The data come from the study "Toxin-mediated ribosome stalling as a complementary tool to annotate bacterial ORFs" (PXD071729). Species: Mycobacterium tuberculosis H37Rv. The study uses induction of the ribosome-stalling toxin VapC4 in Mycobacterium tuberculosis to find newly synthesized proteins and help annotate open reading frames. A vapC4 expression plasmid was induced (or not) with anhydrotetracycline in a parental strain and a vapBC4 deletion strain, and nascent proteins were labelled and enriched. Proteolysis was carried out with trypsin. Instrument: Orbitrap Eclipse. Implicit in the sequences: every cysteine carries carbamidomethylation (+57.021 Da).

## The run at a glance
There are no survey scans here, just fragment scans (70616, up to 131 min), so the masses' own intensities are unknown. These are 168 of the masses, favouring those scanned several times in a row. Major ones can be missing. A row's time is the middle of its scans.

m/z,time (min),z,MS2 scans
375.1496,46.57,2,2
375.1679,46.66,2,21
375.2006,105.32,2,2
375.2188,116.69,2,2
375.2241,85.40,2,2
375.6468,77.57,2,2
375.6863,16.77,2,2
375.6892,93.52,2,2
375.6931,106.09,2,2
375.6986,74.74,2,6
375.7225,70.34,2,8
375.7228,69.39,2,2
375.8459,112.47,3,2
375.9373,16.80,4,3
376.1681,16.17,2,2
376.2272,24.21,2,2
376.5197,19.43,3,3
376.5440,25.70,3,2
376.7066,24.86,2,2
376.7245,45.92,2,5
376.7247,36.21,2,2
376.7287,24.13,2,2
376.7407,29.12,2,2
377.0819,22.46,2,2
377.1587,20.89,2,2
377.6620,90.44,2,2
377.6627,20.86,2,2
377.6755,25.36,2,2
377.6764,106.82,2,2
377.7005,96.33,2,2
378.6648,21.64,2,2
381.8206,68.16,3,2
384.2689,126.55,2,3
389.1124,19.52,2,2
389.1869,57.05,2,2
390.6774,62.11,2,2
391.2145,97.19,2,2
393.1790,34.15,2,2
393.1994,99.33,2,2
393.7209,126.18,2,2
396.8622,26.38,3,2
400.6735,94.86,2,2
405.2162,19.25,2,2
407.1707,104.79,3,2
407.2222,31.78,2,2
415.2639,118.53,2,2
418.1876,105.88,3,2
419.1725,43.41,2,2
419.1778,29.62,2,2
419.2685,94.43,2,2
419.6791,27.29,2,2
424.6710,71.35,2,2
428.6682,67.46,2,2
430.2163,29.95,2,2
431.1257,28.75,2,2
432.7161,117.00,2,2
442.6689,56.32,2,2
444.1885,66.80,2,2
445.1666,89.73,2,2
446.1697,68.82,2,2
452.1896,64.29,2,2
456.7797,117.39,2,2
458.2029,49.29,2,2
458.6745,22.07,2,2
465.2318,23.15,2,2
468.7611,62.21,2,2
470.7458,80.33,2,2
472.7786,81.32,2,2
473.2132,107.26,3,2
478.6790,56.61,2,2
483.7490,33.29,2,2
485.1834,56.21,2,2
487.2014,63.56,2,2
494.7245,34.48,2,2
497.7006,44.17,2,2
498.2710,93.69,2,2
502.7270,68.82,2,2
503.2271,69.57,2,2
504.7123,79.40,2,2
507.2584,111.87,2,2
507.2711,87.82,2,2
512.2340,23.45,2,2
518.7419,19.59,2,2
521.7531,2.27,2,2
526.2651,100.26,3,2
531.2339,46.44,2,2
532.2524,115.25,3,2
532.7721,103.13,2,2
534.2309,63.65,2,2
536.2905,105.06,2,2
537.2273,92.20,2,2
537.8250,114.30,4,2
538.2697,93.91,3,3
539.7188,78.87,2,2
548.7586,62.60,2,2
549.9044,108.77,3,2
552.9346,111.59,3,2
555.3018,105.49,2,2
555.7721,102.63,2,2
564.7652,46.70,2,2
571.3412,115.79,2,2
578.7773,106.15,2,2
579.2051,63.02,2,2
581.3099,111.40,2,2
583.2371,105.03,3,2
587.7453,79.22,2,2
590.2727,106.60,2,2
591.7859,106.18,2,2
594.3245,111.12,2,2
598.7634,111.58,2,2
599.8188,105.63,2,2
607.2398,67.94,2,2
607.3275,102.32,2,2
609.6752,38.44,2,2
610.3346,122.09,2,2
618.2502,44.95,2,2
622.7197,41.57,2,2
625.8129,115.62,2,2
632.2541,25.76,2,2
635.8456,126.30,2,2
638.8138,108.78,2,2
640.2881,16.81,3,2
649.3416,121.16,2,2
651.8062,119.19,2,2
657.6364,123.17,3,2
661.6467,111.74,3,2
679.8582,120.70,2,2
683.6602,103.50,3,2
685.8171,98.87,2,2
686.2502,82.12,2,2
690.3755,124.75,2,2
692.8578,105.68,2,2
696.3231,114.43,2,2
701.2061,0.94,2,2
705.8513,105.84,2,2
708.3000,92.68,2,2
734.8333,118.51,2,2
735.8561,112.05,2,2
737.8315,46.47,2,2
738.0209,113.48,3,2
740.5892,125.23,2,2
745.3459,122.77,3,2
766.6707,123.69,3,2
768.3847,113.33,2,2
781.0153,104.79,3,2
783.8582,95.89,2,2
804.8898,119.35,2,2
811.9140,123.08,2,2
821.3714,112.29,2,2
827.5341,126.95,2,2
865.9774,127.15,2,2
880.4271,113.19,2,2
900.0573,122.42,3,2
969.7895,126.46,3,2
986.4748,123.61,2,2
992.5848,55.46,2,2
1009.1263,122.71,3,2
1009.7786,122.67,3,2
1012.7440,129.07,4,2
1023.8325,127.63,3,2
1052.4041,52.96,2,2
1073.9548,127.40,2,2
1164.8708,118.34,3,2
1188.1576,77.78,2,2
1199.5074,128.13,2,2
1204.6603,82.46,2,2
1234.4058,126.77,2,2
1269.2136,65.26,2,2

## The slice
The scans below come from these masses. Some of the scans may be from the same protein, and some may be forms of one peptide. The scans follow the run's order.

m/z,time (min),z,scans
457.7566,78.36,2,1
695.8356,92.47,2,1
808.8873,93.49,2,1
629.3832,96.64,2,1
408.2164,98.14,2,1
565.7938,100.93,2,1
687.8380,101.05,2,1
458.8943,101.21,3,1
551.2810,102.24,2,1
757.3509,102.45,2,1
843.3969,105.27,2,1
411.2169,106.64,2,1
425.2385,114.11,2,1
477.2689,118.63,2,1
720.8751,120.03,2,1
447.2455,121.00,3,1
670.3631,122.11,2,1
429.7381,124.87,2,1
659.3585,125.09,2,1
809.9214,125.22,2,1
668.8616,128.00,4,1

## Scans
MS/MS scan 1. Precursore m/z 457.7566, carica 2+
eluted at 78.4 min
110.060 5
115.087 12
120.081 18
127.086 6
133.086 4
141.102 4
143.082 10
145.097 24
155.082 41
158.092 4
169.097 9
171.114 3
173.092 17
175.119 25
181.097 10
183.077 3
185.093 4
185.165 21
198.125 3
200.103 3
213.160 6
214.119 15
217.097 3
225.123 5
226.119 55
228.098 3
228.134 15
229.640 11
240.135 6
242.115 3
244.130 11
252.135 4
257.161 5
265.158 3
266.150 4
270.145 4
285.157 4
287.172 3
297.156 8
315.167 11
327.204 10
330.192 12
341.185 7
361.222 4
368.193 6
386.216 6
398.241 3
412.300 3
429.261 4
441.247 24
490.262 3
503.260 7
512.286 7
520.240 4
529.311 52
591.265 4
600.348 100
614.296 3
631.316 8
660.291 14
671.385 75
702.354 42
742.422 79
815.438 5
Suggested sequence: ATAAAAPSVR - 0.99
Protein: Phosphoglucosamine mutase (glmM, P9WN41)
Peak annotations:
115.087,internal AA-CO
141.102,internal AP-CO
143.082,internal AA
145.097,a2
155.082,b2-H2O
158.092,y1-NH3
169.097,internal AP
173.092,b2
175.119,y1
185.093,internal PS
214.119,internal AAA
226.119,b3-H2O
240.135,internal AAP
244.130,b3
257.161,y2-NH3
265.158,y5²⁺
285.157,internal AAAA
287.172,a4
297.156,b4-H2O
315.167,b4
361.222,y3
368.193,b5-H2O
441.247,y4-NH3
512.286,y5-NH3
529.311,y5
600.348,y6
671.385,y7
742.422,y8

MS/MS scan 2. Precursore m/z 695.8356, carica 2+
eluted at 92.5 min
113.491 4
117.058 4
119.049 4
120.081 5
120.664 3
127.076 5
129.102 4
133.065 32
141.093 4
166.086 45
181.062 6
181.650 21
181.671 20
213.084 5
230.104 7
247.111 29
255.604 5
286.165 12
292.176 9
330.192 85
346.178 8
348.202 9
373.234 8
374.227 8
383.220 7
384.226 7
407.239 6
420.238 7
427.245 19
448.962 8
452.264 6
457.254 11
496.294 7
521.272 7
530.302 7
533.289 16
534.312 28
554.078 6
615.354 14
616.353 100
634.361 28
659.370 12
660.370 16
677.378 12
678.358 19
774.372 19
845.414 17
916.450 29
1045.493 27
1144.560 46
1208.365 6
Suggested sequence: VM(ox)VEAADEGVAQR - 0.99
Protein: Phosphoglucosamine mutase (glmM, P9WN41)
Peak annotations:
247.111,b2
346.178,b3
530.302,y5
774.372,y7
845.414,y8
916.450,y9
1045.493,y10
1144.560,y11

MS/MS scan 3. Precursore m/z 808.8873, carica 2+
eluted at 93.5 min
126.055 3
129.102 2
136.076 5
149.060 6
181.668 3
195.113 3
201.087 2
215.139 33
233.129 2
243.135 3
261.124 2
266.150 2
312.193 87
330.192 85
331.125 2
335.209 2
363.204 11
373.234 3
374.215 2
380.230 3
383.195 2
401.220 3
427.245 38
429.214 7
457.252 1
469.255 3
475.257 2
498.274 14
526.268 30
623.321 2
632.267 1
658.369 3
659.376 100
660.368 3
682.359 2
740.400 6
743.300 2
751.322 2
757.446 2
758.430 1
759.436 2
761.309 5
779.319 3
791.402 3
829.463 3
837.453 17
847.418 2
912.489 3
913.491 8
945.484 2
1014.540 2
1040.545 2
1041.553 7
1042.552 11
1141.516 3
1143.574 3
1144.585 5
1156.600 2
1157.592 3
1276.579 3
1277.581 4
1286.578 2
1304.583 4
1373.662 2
Suggested sequence: GVETGDGYPPPAYPPV with an M+1 precursor - 0.90
Protein: Conserved protein (Rv0157A, I6WXK8)
Peak annotations:
129.102,a2
136.076,immonium Y
215.139,y2
266.150,internal PPA
312.193,y3
331.125,internal TGDG
363.204,internal PPPA
429.214,internal PPAY
475.257,y4
526.268,internal PPPAY
623.321,internal PPPAYP
740.400,y7
761.309,b8-H2O
779.319,b8
837.453,y8
1141.516,b12
1276.579,a13
1277.581,a13 iso1
1286.578,b13-H2O
1304.583,b13

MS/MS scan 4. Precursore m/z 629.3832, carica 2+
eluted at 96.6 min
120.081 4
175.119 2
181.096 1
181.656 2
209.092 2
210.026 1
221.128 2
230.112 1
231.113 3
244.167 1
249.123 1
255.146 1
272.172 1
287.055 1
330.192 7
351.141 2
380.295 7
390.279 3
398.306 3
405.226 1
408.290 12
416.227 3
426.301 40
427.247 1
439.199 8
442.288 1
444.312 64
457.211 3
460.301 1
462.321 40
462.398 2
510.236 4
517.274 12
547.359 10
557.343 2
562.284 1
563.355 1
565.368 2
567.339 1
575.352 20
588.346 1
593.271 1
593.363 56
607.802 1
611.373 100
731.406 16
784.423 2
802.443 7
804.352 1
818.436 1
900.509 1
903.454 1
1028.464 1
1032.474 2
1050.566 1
Suggested sequence: unassigned

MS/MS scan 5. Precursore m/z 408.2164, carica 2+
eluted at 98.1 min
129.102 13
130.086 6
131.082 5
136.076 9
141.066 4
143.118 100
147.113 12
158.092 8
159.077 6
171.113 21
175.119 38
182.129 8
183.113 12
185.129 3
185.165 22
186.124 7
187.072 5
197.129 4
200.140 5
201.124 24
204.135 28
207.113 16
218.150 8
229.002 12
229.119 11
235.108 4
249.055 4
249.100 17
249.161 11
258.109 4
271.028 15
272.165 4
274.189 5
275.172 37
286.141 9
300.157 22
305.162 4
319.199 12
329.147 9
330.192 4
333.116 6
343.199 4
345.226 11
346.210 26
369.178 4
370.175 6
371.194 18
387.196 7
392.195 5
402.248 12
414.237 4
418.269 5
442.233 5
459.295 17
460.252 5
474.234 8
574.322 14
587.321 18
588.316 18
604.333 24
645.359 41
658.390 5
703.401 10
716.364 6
Suggested sequence: VELSPDR - 0.99
Protein: Tetracenpmycin polyketide synthesis 8-o-methyltransferase (tcmO, A0A654ZTH5)
Peak annotations:
158.092,y1-NH3
175.119,y1
201.124,a2
229.119,b2
370.175,y3-NH3
387.196,y3
474.234,y4
587.321,y5
716.364,y6
Probable co-eluting peptide: AVADIAAGK [z=2] - y1 147.113, b2 171.113, y2 204.135, y3 275.172, y4 346.210, y5 459.295, y6 574.322, y7 645.359

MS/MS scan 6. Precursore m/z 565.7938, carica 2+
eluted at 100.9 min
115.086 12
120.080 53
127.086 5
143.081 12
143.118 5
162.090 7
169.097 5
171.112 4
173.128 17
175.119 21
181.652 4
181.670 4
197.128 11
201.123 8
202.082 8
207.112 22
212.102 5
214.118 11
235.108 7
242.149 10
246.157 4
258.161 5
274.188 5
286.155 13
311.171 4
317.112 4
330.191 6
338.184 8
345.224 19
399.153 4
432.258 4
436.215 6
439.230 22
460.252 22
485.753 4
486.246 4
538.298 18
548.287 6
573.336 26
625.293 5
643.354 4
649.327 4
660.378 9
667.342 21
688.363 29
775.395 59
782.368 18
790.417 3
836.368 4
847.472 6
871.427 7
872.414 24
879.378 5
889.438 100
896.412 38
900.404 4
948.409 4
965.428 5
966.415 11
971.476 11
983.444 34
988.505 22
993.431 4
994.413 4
Suggested sequence: AAVNSDIDAVR - 0.99
Protein: F420H(2)-dependent biliverdin reductase (Rv2074, P9WLL7)
Peak annotations:
115.086,a2
143.081,b2
143.118,internal AV-CO
171.112,internal AV
175.119,y1
202.082,internal NS
214.118,internal VN
242.149,b3
274.188,y2
338.184,b4-H2O
345.224,y3
436.215,y8-H2O²⁺
460.252,y4
485.753,y9-H2O²⁺
486.246,y9-NH3²⁺
573.336,y5
688.363,y6
775.395,y7
871.427,y8-H2O
872.414,y8-NH3
889.438,y8
971.476,y9-NH3
988.505,y9
Probable co-eluting peptide: FSNDEVTYR [z=2] - b2 235.108, y3 439.230, y4 538.298, y5 667.342, y6 782.368, y7 896.412, y8 983.444

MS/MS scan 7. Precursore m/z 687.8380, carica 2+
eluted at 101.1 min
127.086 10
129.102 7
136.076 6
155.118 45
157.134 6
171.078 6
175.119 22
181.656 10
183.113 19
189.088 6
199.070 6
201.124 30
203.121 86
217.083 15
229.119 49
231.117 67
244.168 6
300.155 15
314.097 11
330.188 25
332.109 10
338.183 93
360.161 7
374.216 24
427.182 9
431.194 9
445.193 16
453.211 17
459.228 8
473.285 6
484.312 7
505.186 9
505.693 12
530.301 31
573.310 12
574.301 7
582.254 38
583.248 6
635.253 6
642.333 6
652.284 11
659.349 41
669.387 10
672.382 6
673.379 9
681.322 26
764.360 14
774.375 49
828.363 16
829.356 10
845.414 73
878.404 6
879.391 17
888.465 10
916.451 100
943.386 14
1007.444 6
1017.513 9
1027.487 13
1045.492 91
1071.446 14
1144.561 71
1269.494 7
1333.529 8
Compared with scan 2, this peptide measures about 16.00 Da lighter. Shared peaks include that scan's y5, y7, y8, y9, y10 and y11. Moved by the same mass: scan 2's b2 to 231.117, b3 to 330.188.
Suggested sequence: VMVEAADEGVAQR - 0.99
Protein: Phosphoglucosamine mutase (glmM, P9WN41)
Peak annotations:
175.119,y1
201.124,internal VE-CO
203.121,a2
229.119,internal VE
231.117,b2
300.155,internal VEA
330.188,b3
360.161,internal MVE
374.216,y3
431.194,internal MVEA
459.228,b4
473.285,y4
530.301,y5
659.349,y6
774.375,y7
845.414,y8
916.451,y9
1027.487,y10-H2O
1045.492,y10
1144.561,y11

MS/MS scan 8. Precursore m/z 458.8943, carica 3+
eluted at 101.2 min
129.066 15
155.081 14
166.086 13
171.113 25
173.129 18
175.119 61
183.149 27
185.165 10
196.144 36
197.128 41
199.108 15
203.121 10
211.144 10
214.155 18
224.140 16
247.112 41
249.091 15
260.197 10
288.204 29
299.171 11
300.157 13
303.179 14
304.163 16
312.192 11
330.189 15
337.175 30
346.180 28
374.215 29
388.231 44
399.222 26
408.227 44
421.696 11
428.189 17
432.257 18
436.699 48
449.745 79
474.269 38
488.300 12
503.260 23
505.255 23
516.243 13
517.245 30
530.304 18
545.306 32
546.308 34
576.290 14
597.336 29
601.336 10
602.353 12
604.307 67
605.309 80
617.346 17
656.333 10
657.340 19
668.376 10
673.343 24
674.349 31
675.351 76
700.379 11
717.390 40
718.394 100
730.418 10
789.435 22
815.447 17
Same neutral mass as scan 7, in a different charge state and at about the same time. Shared peaks include that scan's b3, y1, y3 and y5.
Suggested sequence: VMVEAADEGVAQR - 0.90
Protein: Phosphoglucosamine mutase (glmM, P9WN41)
Peak annotations:
175.119,y1
203.121,a2
303.179,y2
330.189,b3
374.215,y3
530.304,y5

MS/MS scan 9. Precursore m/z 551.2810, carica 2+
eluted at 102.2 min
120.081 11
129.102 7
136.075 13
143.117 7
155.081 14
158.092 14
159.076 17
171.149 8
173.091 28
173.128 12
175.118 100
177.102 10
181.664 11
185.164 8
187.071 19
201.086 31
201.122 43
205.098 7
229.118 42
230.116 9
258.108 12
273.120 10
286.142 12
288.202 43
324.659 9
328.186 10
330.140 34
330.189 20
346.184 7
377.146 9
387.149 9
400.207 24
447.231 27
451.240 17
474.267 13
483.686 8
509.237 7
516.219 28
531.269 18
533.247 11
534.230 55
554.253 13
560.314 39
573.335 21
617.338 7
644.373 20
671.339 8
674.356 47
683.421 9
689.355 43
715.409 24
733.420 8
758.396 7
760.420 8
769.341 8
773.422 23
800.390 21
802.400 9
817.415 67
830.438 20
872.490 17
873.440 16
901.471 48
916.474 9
Suggested sequence: AEADAAVADIR - 0.99
Protein: Probable glutamine-binding lipoprotein GlnH (GLNBP) (glnH, P96257)
Peak annotations:
158.092,y1-NH3
173.091,a2
175.118,y1
201.086,b2
258.108,internal ADA
286.142,internal VAD
288.202,y2
387.149,b4
451.240,y9²⁺
474.267,y4
573.335,y5
644.373,y6
715.409,y7
830.438,y8
901.471,y9

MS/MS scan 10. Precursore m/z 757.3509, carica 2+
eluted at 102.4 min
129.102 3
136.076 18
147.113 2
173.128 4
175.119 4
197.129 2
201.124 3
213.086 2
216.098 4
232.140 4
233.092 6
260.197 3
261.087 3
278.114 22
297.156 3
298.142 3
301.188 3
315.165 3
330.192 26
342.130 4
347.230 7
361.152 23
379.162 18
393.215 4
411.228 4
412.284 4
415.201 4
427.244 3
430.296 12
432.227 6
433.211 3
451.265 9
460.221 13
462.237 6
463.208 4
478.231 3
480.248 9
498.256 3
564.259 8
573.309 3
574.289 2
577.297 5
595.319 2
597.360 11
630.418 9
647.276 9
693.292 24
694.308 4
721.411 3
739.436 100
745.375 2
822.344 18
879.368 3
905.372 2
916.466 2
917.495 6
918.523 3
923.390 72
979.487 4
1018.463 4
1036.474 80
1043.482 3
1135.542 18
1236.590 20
Suggested sequence: YNTVITEETCAGR - 0.99
Protein: Probable acyl-CoA dehydrogenase FadE20 (fadE20, O33229)
Peak annotations:
136.076,immonium Y
173.128,internal TV-CO
175.119,y1
201.124,internal TV
216.098,internal NT
232.140,y2
261.087,b2-NH3
278.114,b2
297.156,internal NTV-H2O
315.165,internal NTV
361.152,b3-H2O
379.162,b3
460.221,b4-H2O
463.208,y4
478.231,b4
564.259,y5
573.309,b5-H2O
574.289,b5-NH3
693.292,y6
822.344,y7
905.372,y8-H2O
923.390,y8
1018.463,y9-H2O
1036.474,y9
1135.542,y10
1236.590,y11

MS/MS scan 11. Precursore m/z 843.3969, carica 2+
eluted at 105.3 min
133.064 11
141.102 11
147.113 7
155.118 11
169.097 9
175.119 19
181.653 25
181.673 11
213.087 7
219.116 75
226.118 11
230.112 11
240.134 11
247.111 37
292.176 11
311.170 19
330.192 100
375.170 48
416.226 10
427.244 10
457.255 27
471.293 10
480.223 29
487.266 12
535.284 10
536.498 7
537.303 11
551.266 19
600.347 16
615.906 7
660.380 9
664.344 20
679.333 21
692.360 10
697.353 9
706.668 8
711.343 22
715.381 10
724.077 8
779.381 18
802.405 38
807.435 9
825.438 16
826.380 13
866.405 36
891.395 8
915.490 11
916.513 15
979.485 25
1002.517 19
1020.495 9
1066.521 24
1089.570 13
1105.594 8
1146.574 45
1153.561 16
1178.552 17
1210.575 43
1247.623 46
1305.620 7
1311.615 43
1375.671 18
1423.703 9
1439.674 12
Suggested sequence: M(ox)VQTGSSLSDLASAM(ox)R - 0.99
Protein: Phosphoglucosamine mutase (glmM, P9WN41)
Peak annotations:
175.119,y1
219.116,a2
230.112,internal ASA
247.111,b2
311.170,b3-CH4SO
375.170,b3
416.226,y4-CH4SO
480.223,y4
487.266,y5-CH4SO
551.266,y5
600.347,y6-CH4SO
664.344,y6
711.343,y14-H2O²⁺
802.405,y8-CH4SO
866.405,y8
915.490,y9-CH4SO
979.485,y9
1002.517,y10-CH4SO
1066.521,y10
1146.574,y12-CH4SO
1153.561,y11
1210.575,y12
1247.623,y13-CH4SO
1311.615,y13
1439.674,y14

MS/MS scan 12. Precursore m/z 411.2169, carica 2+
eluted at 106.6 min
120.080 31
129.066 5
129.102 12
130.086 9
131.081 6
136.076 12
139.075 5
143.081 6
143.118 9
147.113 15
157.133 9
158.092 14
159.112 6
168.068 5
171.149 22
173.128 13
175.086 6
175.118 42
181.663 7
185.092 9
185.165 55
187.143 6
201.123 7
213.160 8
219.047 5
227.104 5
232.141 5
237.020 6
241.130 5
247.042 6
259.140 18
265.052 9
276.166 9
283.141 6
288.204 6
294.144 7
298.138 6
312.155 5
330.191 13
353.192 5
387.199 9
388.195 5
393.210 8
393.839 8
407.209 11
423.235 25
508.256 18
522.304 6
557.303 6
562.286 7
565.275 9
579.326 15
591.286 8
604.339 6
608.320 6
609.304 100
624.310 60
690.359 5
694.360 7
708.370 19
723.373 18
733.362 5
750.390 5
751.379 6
Suggested sequence: AGNGVFTR - 0.99
Protein: Putative glutamine amidotransferase Rv2859c (Rv2859c, O33341)
Peak annotations:
120.080,immonium F
129.066,b2
158.092,y1-NH3
175.118,y1
259.140,y2-NH3
276.166,y2
423.235,y3
522.304,y4
579.326,y5
733.362,y7-NH3
750.390,y7

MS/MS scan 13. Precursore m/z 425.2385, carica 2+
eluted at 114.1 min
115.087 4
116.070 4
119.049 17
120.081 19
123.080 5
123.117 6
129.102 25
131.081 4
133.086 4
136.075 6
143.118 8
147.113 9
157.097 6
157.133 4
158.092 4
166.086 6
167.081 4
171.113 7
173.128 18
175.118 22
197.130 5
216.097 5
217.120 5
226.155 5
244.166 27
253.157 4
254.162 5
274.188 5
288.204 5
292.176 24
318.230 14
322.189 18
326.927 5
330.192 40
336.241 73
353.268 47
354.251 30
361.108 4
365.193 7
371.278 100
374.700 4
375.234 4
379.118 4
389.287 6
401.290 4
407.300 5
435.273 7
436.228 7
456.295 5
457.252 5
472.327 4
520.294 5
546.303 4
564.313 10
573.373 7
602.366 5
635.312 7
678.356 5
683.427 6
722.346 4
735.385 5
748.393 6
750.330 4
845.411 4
Suggested sequence: no confident match

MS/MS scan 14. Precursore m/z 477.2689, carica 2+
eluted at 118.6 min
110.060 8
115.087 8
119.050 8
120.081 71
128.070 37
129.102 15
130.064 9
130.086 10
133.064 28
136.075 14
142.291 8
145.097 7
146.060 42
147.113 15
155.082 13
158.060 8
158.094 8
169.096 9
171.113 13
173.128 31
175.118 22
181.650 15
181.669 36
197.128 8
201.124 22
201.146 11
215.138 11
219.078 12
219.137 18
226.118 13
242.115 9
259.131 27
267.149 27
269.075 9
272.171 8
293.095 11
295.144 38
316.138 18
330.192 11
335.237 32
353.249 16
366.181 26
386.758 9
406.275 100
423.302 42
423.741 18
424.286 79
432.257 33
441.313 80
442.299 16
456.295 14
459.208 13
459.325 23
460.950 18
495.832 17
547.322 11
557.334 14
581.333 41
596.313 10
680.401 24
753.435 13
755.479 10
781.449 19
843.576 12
Suggested sequence: ATTVASYLK - 0.90
Protein: Probable arabinosyltransferase C (embC, P9WNL5)
Peak annotations:
129.102,y1-H2O
130.086,y1-NH3
136.075,immonium Y
145.097,a2
147.113,y1
155.082,b2-H2O
581.333,y5
680.401,y6
781.449,y7

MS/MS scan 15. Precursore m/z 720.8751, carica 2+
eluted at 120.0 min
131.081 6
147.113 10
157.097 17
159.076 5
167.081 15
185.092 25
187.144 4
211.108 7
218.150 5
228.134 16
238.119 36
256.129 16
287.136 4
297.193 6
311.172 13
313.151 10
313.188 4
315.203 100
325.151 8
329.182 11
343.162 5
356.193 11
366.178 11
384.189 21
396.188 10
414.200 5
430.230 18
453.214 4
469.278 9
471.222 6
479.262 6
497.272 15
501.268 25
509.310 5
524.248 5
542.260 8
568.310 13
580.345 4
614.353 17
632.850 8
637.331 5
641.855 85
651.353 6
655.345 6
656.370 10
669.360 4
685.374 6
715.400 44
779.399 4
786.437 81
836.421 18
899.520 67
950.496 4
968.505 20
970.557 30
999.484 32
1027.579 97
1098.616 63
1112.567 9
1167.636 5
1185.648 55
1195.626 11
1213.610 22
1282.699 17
Suggested sequence: VQTIYGGTTEIMK - 0.90
Protein: Probable acyl-CoA dehydrogenase FadE20 (fadE20, O33229)
Peak annotations:
147.113,y1
211.108,b2-NH3
228.134,b2
311.172,b3-H2O
329.182,b3
779.399,y7
836.421,y8
999.484,y9
1112.567,y10
1213.610,y11
Probable co-eluting peptide: ASPSAGALATIADPAK [z=2] - b2 159.076, y2 218.150, b3 256.129, y3 315.203, b4 343.162, b5 414.200, y4 430.230, b6 471.222, y5 501.268, b7 542.260, y6 614.353, b8 655.345, y7 715.400, y8 786.437, y9 899.520, y10 970.557, y11 1027.579, y12 1098.616, y13 1185.648, y14 1282.699

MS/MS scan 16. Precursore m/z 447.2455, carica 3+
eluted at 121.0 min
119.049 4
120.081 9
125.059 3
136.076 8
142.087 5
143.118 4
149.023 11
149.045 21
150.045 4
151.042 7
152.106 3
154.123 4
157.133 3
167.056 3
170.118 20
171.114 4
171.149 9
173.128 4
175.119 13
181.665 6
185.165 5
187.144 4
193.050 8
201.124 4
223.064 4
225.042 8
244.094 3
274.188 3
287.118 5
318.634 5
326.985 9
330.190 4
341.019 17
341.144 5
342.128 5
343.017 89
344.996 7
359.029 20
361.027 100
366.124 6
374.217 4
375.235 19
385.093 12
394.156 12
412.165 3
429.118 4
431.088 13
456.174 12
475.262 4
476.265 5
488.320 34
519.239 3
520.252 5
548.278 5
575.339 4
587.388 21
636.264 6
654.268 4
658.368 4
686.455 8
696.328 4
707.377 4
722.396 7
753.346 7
Suggested sequence: DPENPTVVLTVR - 0.99
Protein: DNA-binding response regulator MtrA (mtrA, P9WGM7)
Peak annotations:
175.119,y1
274.188,y2
342.128,b3
375.235,y3
456.174,b4
488.320,y4
587.388,y5
636.264,b6-H2O
654.268,b6
686.455,y6
753.346,b7

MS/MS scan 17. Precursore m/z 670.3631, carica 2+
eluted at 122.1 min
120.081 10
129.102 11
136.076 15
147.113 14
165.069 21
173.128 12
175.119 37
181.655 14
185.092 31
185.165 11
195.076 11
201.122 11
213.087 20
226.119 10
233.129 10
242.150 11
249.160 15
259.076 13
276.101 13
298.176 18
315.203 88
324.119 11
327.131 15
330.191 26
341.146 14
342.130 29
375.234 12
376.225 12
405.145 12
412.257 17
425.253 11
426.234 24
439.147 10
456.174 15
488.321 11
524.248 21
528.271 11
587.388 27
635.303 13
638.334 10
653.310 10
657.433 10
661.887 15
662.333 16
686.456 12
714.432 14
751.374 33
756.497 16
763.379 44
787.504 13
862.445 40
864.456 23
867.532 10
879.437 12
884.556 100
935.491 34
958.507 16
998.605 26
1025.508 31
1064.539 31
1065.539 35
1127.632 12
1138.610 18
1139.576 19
Same neutral mass as scan 16, at another charge. Shared peaks include scan 16's b3, b4, y1, y3, y4, y5 and y6.
Suggested sequence: DPENPTVVLTVR - 0.99
Protein: DNA-binding response regulator MtrA (mtrA, P9WGM7)
Peak annotations:
175.119,y1
185.092,a2
195.076,b2-H2O
213.087,b2
298.176,internal PTV
324.119,b3-H2O
341.146,internal PEN
342.130,b3
375.234,y3
439.147,b4-NH3
456.174,b4
488.321,y4
587.388,y5
686.456,y6
787.504,y7
867.532,y8-NH3
884.556,y8
998.605,y9
Probable co-eluting peptide: M(ox)QEALNISFDR [z=2] - b2 276.101, b3 405.145, y4 524.248, y6 751.374, y7 864.456, y8 935.491, y9 1064.539

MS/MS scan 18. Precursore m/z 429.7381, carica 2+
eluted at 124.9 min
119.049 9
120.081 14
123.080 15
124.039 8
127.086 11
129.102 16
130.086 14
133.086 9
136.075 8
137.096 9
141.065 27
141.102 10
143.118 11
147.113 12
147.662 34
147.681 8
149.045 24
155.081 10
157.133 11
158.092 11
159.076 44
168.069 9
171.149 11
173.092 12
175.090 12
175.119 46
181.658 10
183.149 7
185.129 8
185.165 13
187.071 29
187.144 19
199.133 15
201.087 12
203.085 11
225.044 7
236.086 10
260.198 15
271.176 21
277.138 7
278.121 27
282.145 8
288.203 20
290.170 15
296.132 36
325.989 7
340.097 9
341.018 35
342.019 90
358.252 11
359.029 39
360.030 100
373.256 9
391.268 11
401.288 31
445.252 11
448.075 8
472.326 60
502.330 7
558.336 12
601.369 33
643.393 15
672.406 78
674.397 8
Suggested sequence: GEAEALLR - 0.99
Protein: Probable nonspecific lipid-transfer protein (Rv1627c, O06144)
Peak annotations:
158.092,y1-NH3
159.076,a2
175.119,y1
187.071,b2
271.176,y2-NH3
288.203,y2
401.288,y3
472.326,y4
601.369,y5
672.406,y6

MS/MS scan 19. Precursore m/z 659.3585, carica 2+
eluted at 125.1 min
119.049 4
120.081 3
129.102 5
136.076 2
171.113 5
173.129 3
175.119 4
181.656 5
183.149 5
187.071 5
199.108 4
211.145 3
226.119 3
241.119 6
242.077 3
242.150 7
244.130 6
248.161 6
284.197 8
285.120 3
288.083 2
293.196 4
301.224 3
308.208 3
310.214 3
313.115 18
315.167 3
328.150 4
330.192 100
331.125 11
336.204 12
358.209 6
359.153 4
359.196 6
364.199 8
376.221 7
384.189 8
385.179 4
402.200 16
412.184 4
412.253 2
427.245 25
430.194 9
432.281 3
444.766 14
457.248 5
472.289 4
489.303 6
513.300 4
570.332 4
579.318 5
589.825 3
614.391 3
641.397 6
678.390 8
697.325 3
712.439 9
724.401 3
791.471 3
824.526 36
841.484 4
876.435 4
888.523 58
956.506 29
Suggested sequence: ADSGVPIVM(ox)LTAK - 0.98
Protein: DNA-binding response regulator MtrA (mtrA, P9WGM7)
Peak annotations:
129.102,y1-H2O
187.071,b2
226.119,internal SGV-H2O
244.130,internal SGV
310.214,internal VPI
313.115,b4-H2O
331.125,b4
402.200,a5
412.184,b5-H2O
430.194,b5
432.281,y4
444.766,y8²⁺
457.248,internal PIVM(ox)
570.332,internal PIVM(ox)L
579.318,y5
614.391,y6-CH4SO
678.390,y6
791.471,y7
824.526,y8-CH4SO
888.523,y8

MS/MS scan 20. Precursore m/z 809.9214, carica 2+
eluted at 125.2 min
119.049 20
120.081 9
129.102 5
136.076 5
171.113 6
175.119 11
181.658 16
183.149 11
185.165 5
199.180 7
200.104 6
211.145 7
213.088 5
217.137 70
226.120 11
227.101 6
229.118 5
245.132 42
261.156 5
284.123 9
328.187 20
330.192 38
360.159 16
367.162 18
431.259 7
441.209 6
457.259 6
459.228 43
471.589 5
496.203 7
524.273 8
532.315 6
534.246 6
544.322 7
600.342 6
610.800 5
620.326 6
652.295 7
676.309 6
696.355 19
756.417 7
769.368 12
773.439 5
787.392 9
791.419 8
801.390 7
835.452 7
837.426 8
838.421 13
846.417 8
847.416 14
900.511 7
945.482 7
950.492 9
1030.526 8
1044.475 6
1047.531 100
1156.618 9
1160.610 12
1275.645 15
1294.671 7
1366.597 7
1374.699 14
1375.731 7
Suggested sequence: MIVDLPDTTTTAVNK - 0.99
Protein: OXPP cycle protein OpcA (opcA, O06813)
Peak annotations:
129.102,y1-H2O
171.113,internal AV
183.149,internal LP-CO
211.145,internal LP
213.088,internal PD
217.137,a2
229.118,internal DL
245.132,b2
261.156,y2
328.187,internal IVD
431.259,y4
441.209,b4-H2O
459.228,b4
524.273,y10²⁺
532.315,y5
835.452,y8
950.492,y9
1047.531,y10
1160.610,y11
1275.645,y12
1374.699,y13

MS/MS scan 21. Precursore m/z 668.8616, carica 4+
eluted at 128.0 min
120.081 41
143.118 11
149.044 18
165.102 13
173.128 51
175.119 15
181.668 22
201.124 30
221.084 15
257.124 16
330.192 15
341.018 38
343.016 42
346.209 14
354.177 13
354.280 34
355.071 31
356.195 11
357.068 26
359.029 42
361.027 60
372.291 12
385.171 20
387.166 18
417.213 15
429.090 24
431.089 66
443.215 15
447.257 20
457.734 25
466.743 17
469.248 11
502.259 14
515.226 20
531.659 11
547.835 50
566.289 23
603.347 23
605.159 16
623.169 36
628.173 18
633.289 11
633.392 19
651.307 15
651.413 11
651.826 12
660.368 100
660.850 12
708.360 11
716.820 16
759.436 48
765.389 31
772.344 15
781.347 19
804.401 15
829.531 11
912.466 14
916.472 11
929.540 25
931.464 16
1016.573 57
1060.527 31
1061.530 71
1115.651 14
Suggested sequence: TVSGAATATTAAAGAVGGAAVSGIVGGVTGAAK - 0.90
Protein: Possible transmembrane protein (Rv0426c, P96272)
Peak annotations:
173.128,a2
201.124,b2
257.124,internal GGAA
346.209,y4
447.257,y5
603.347,y7
660.368,y8
759.436,y9
929.540,y11
1016.573,y12
1115.651,y13

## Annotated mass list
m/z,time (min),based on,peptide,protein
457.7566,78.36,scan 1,ATAAAAPSVR,glmM
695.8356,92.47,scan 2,VM(ox)VEAADEGVAQR,glmM
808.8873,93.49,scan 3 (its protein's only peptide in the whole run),GVETGDGYPPPAYPPV with an M+1 precursor,Conserved protein (I6WXK8) (rests on one peptide)
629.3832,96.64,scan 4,not assigned,-
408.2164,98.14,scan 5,VELSPDR,tcmO
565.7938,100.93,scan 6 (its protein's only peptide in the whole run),AAVNSDIDAVR,Rv2074 (rests on one peptide)
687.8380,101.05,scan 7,VMVEAADEGVAQR,glmM
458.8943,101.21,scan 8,VMVEAADEGVAQR,glmM
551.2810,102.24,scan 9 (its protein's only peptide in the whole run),AEADAAVADIR,glnH (rests on one peptide)
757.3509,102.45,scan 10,YNTVITEETCAGR,fadE20
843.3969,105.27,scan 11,M(ox)VQTGSSLSDLASAM(ox)R,glmM
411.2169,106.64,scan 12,AGNGVFTR,Rv2859c
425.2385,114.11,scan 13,not assigned,-
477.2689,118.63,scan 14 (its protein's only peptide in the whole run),ATTVASYLK,embC (rests on one peptide)
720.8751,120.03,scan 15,VQTIYGGTTEIMK,fadE20
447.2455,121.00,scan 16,DPENPTVVLTVR,mtrA
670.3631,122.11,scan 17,DPENPTVVLTVR,mtrA
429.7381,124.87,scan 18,GEAEALLR,Probable nonspecific lipid-transfer protein (O06144)
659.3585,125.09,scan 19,ADSGVPIVM(ox)LTAK,mtrA
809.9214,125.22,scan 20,MIVDLPDTTTTAVNK,opcA
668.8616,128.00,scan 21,TVSGAATATTAAAGAVGGAAVSGIVGGVTGAAK,Possible transmembrane protein (P96272)

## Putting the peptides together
- Scans 1, 2, 7, 8 and 11: 3 peptides of Phosphoglucosamine mutase (glmM, P9WN41). These scans cover residues 355-370, 385-394 and 423-435 of its 448 residues.
- Scans 10 and 15: 2 peptides of Probable acyl-CoA dehydrogenase FadE20 (fadE20, O33229). These scans cover residues 76-88 and 365-377 of its 386 residues.
- Scans 16, 17 and 19: 2 peptides of DNA-binding response regulator MtrA (mtrA, P9WGM7). These scans cover residues 73-85 and 208-219 of its 228 residues.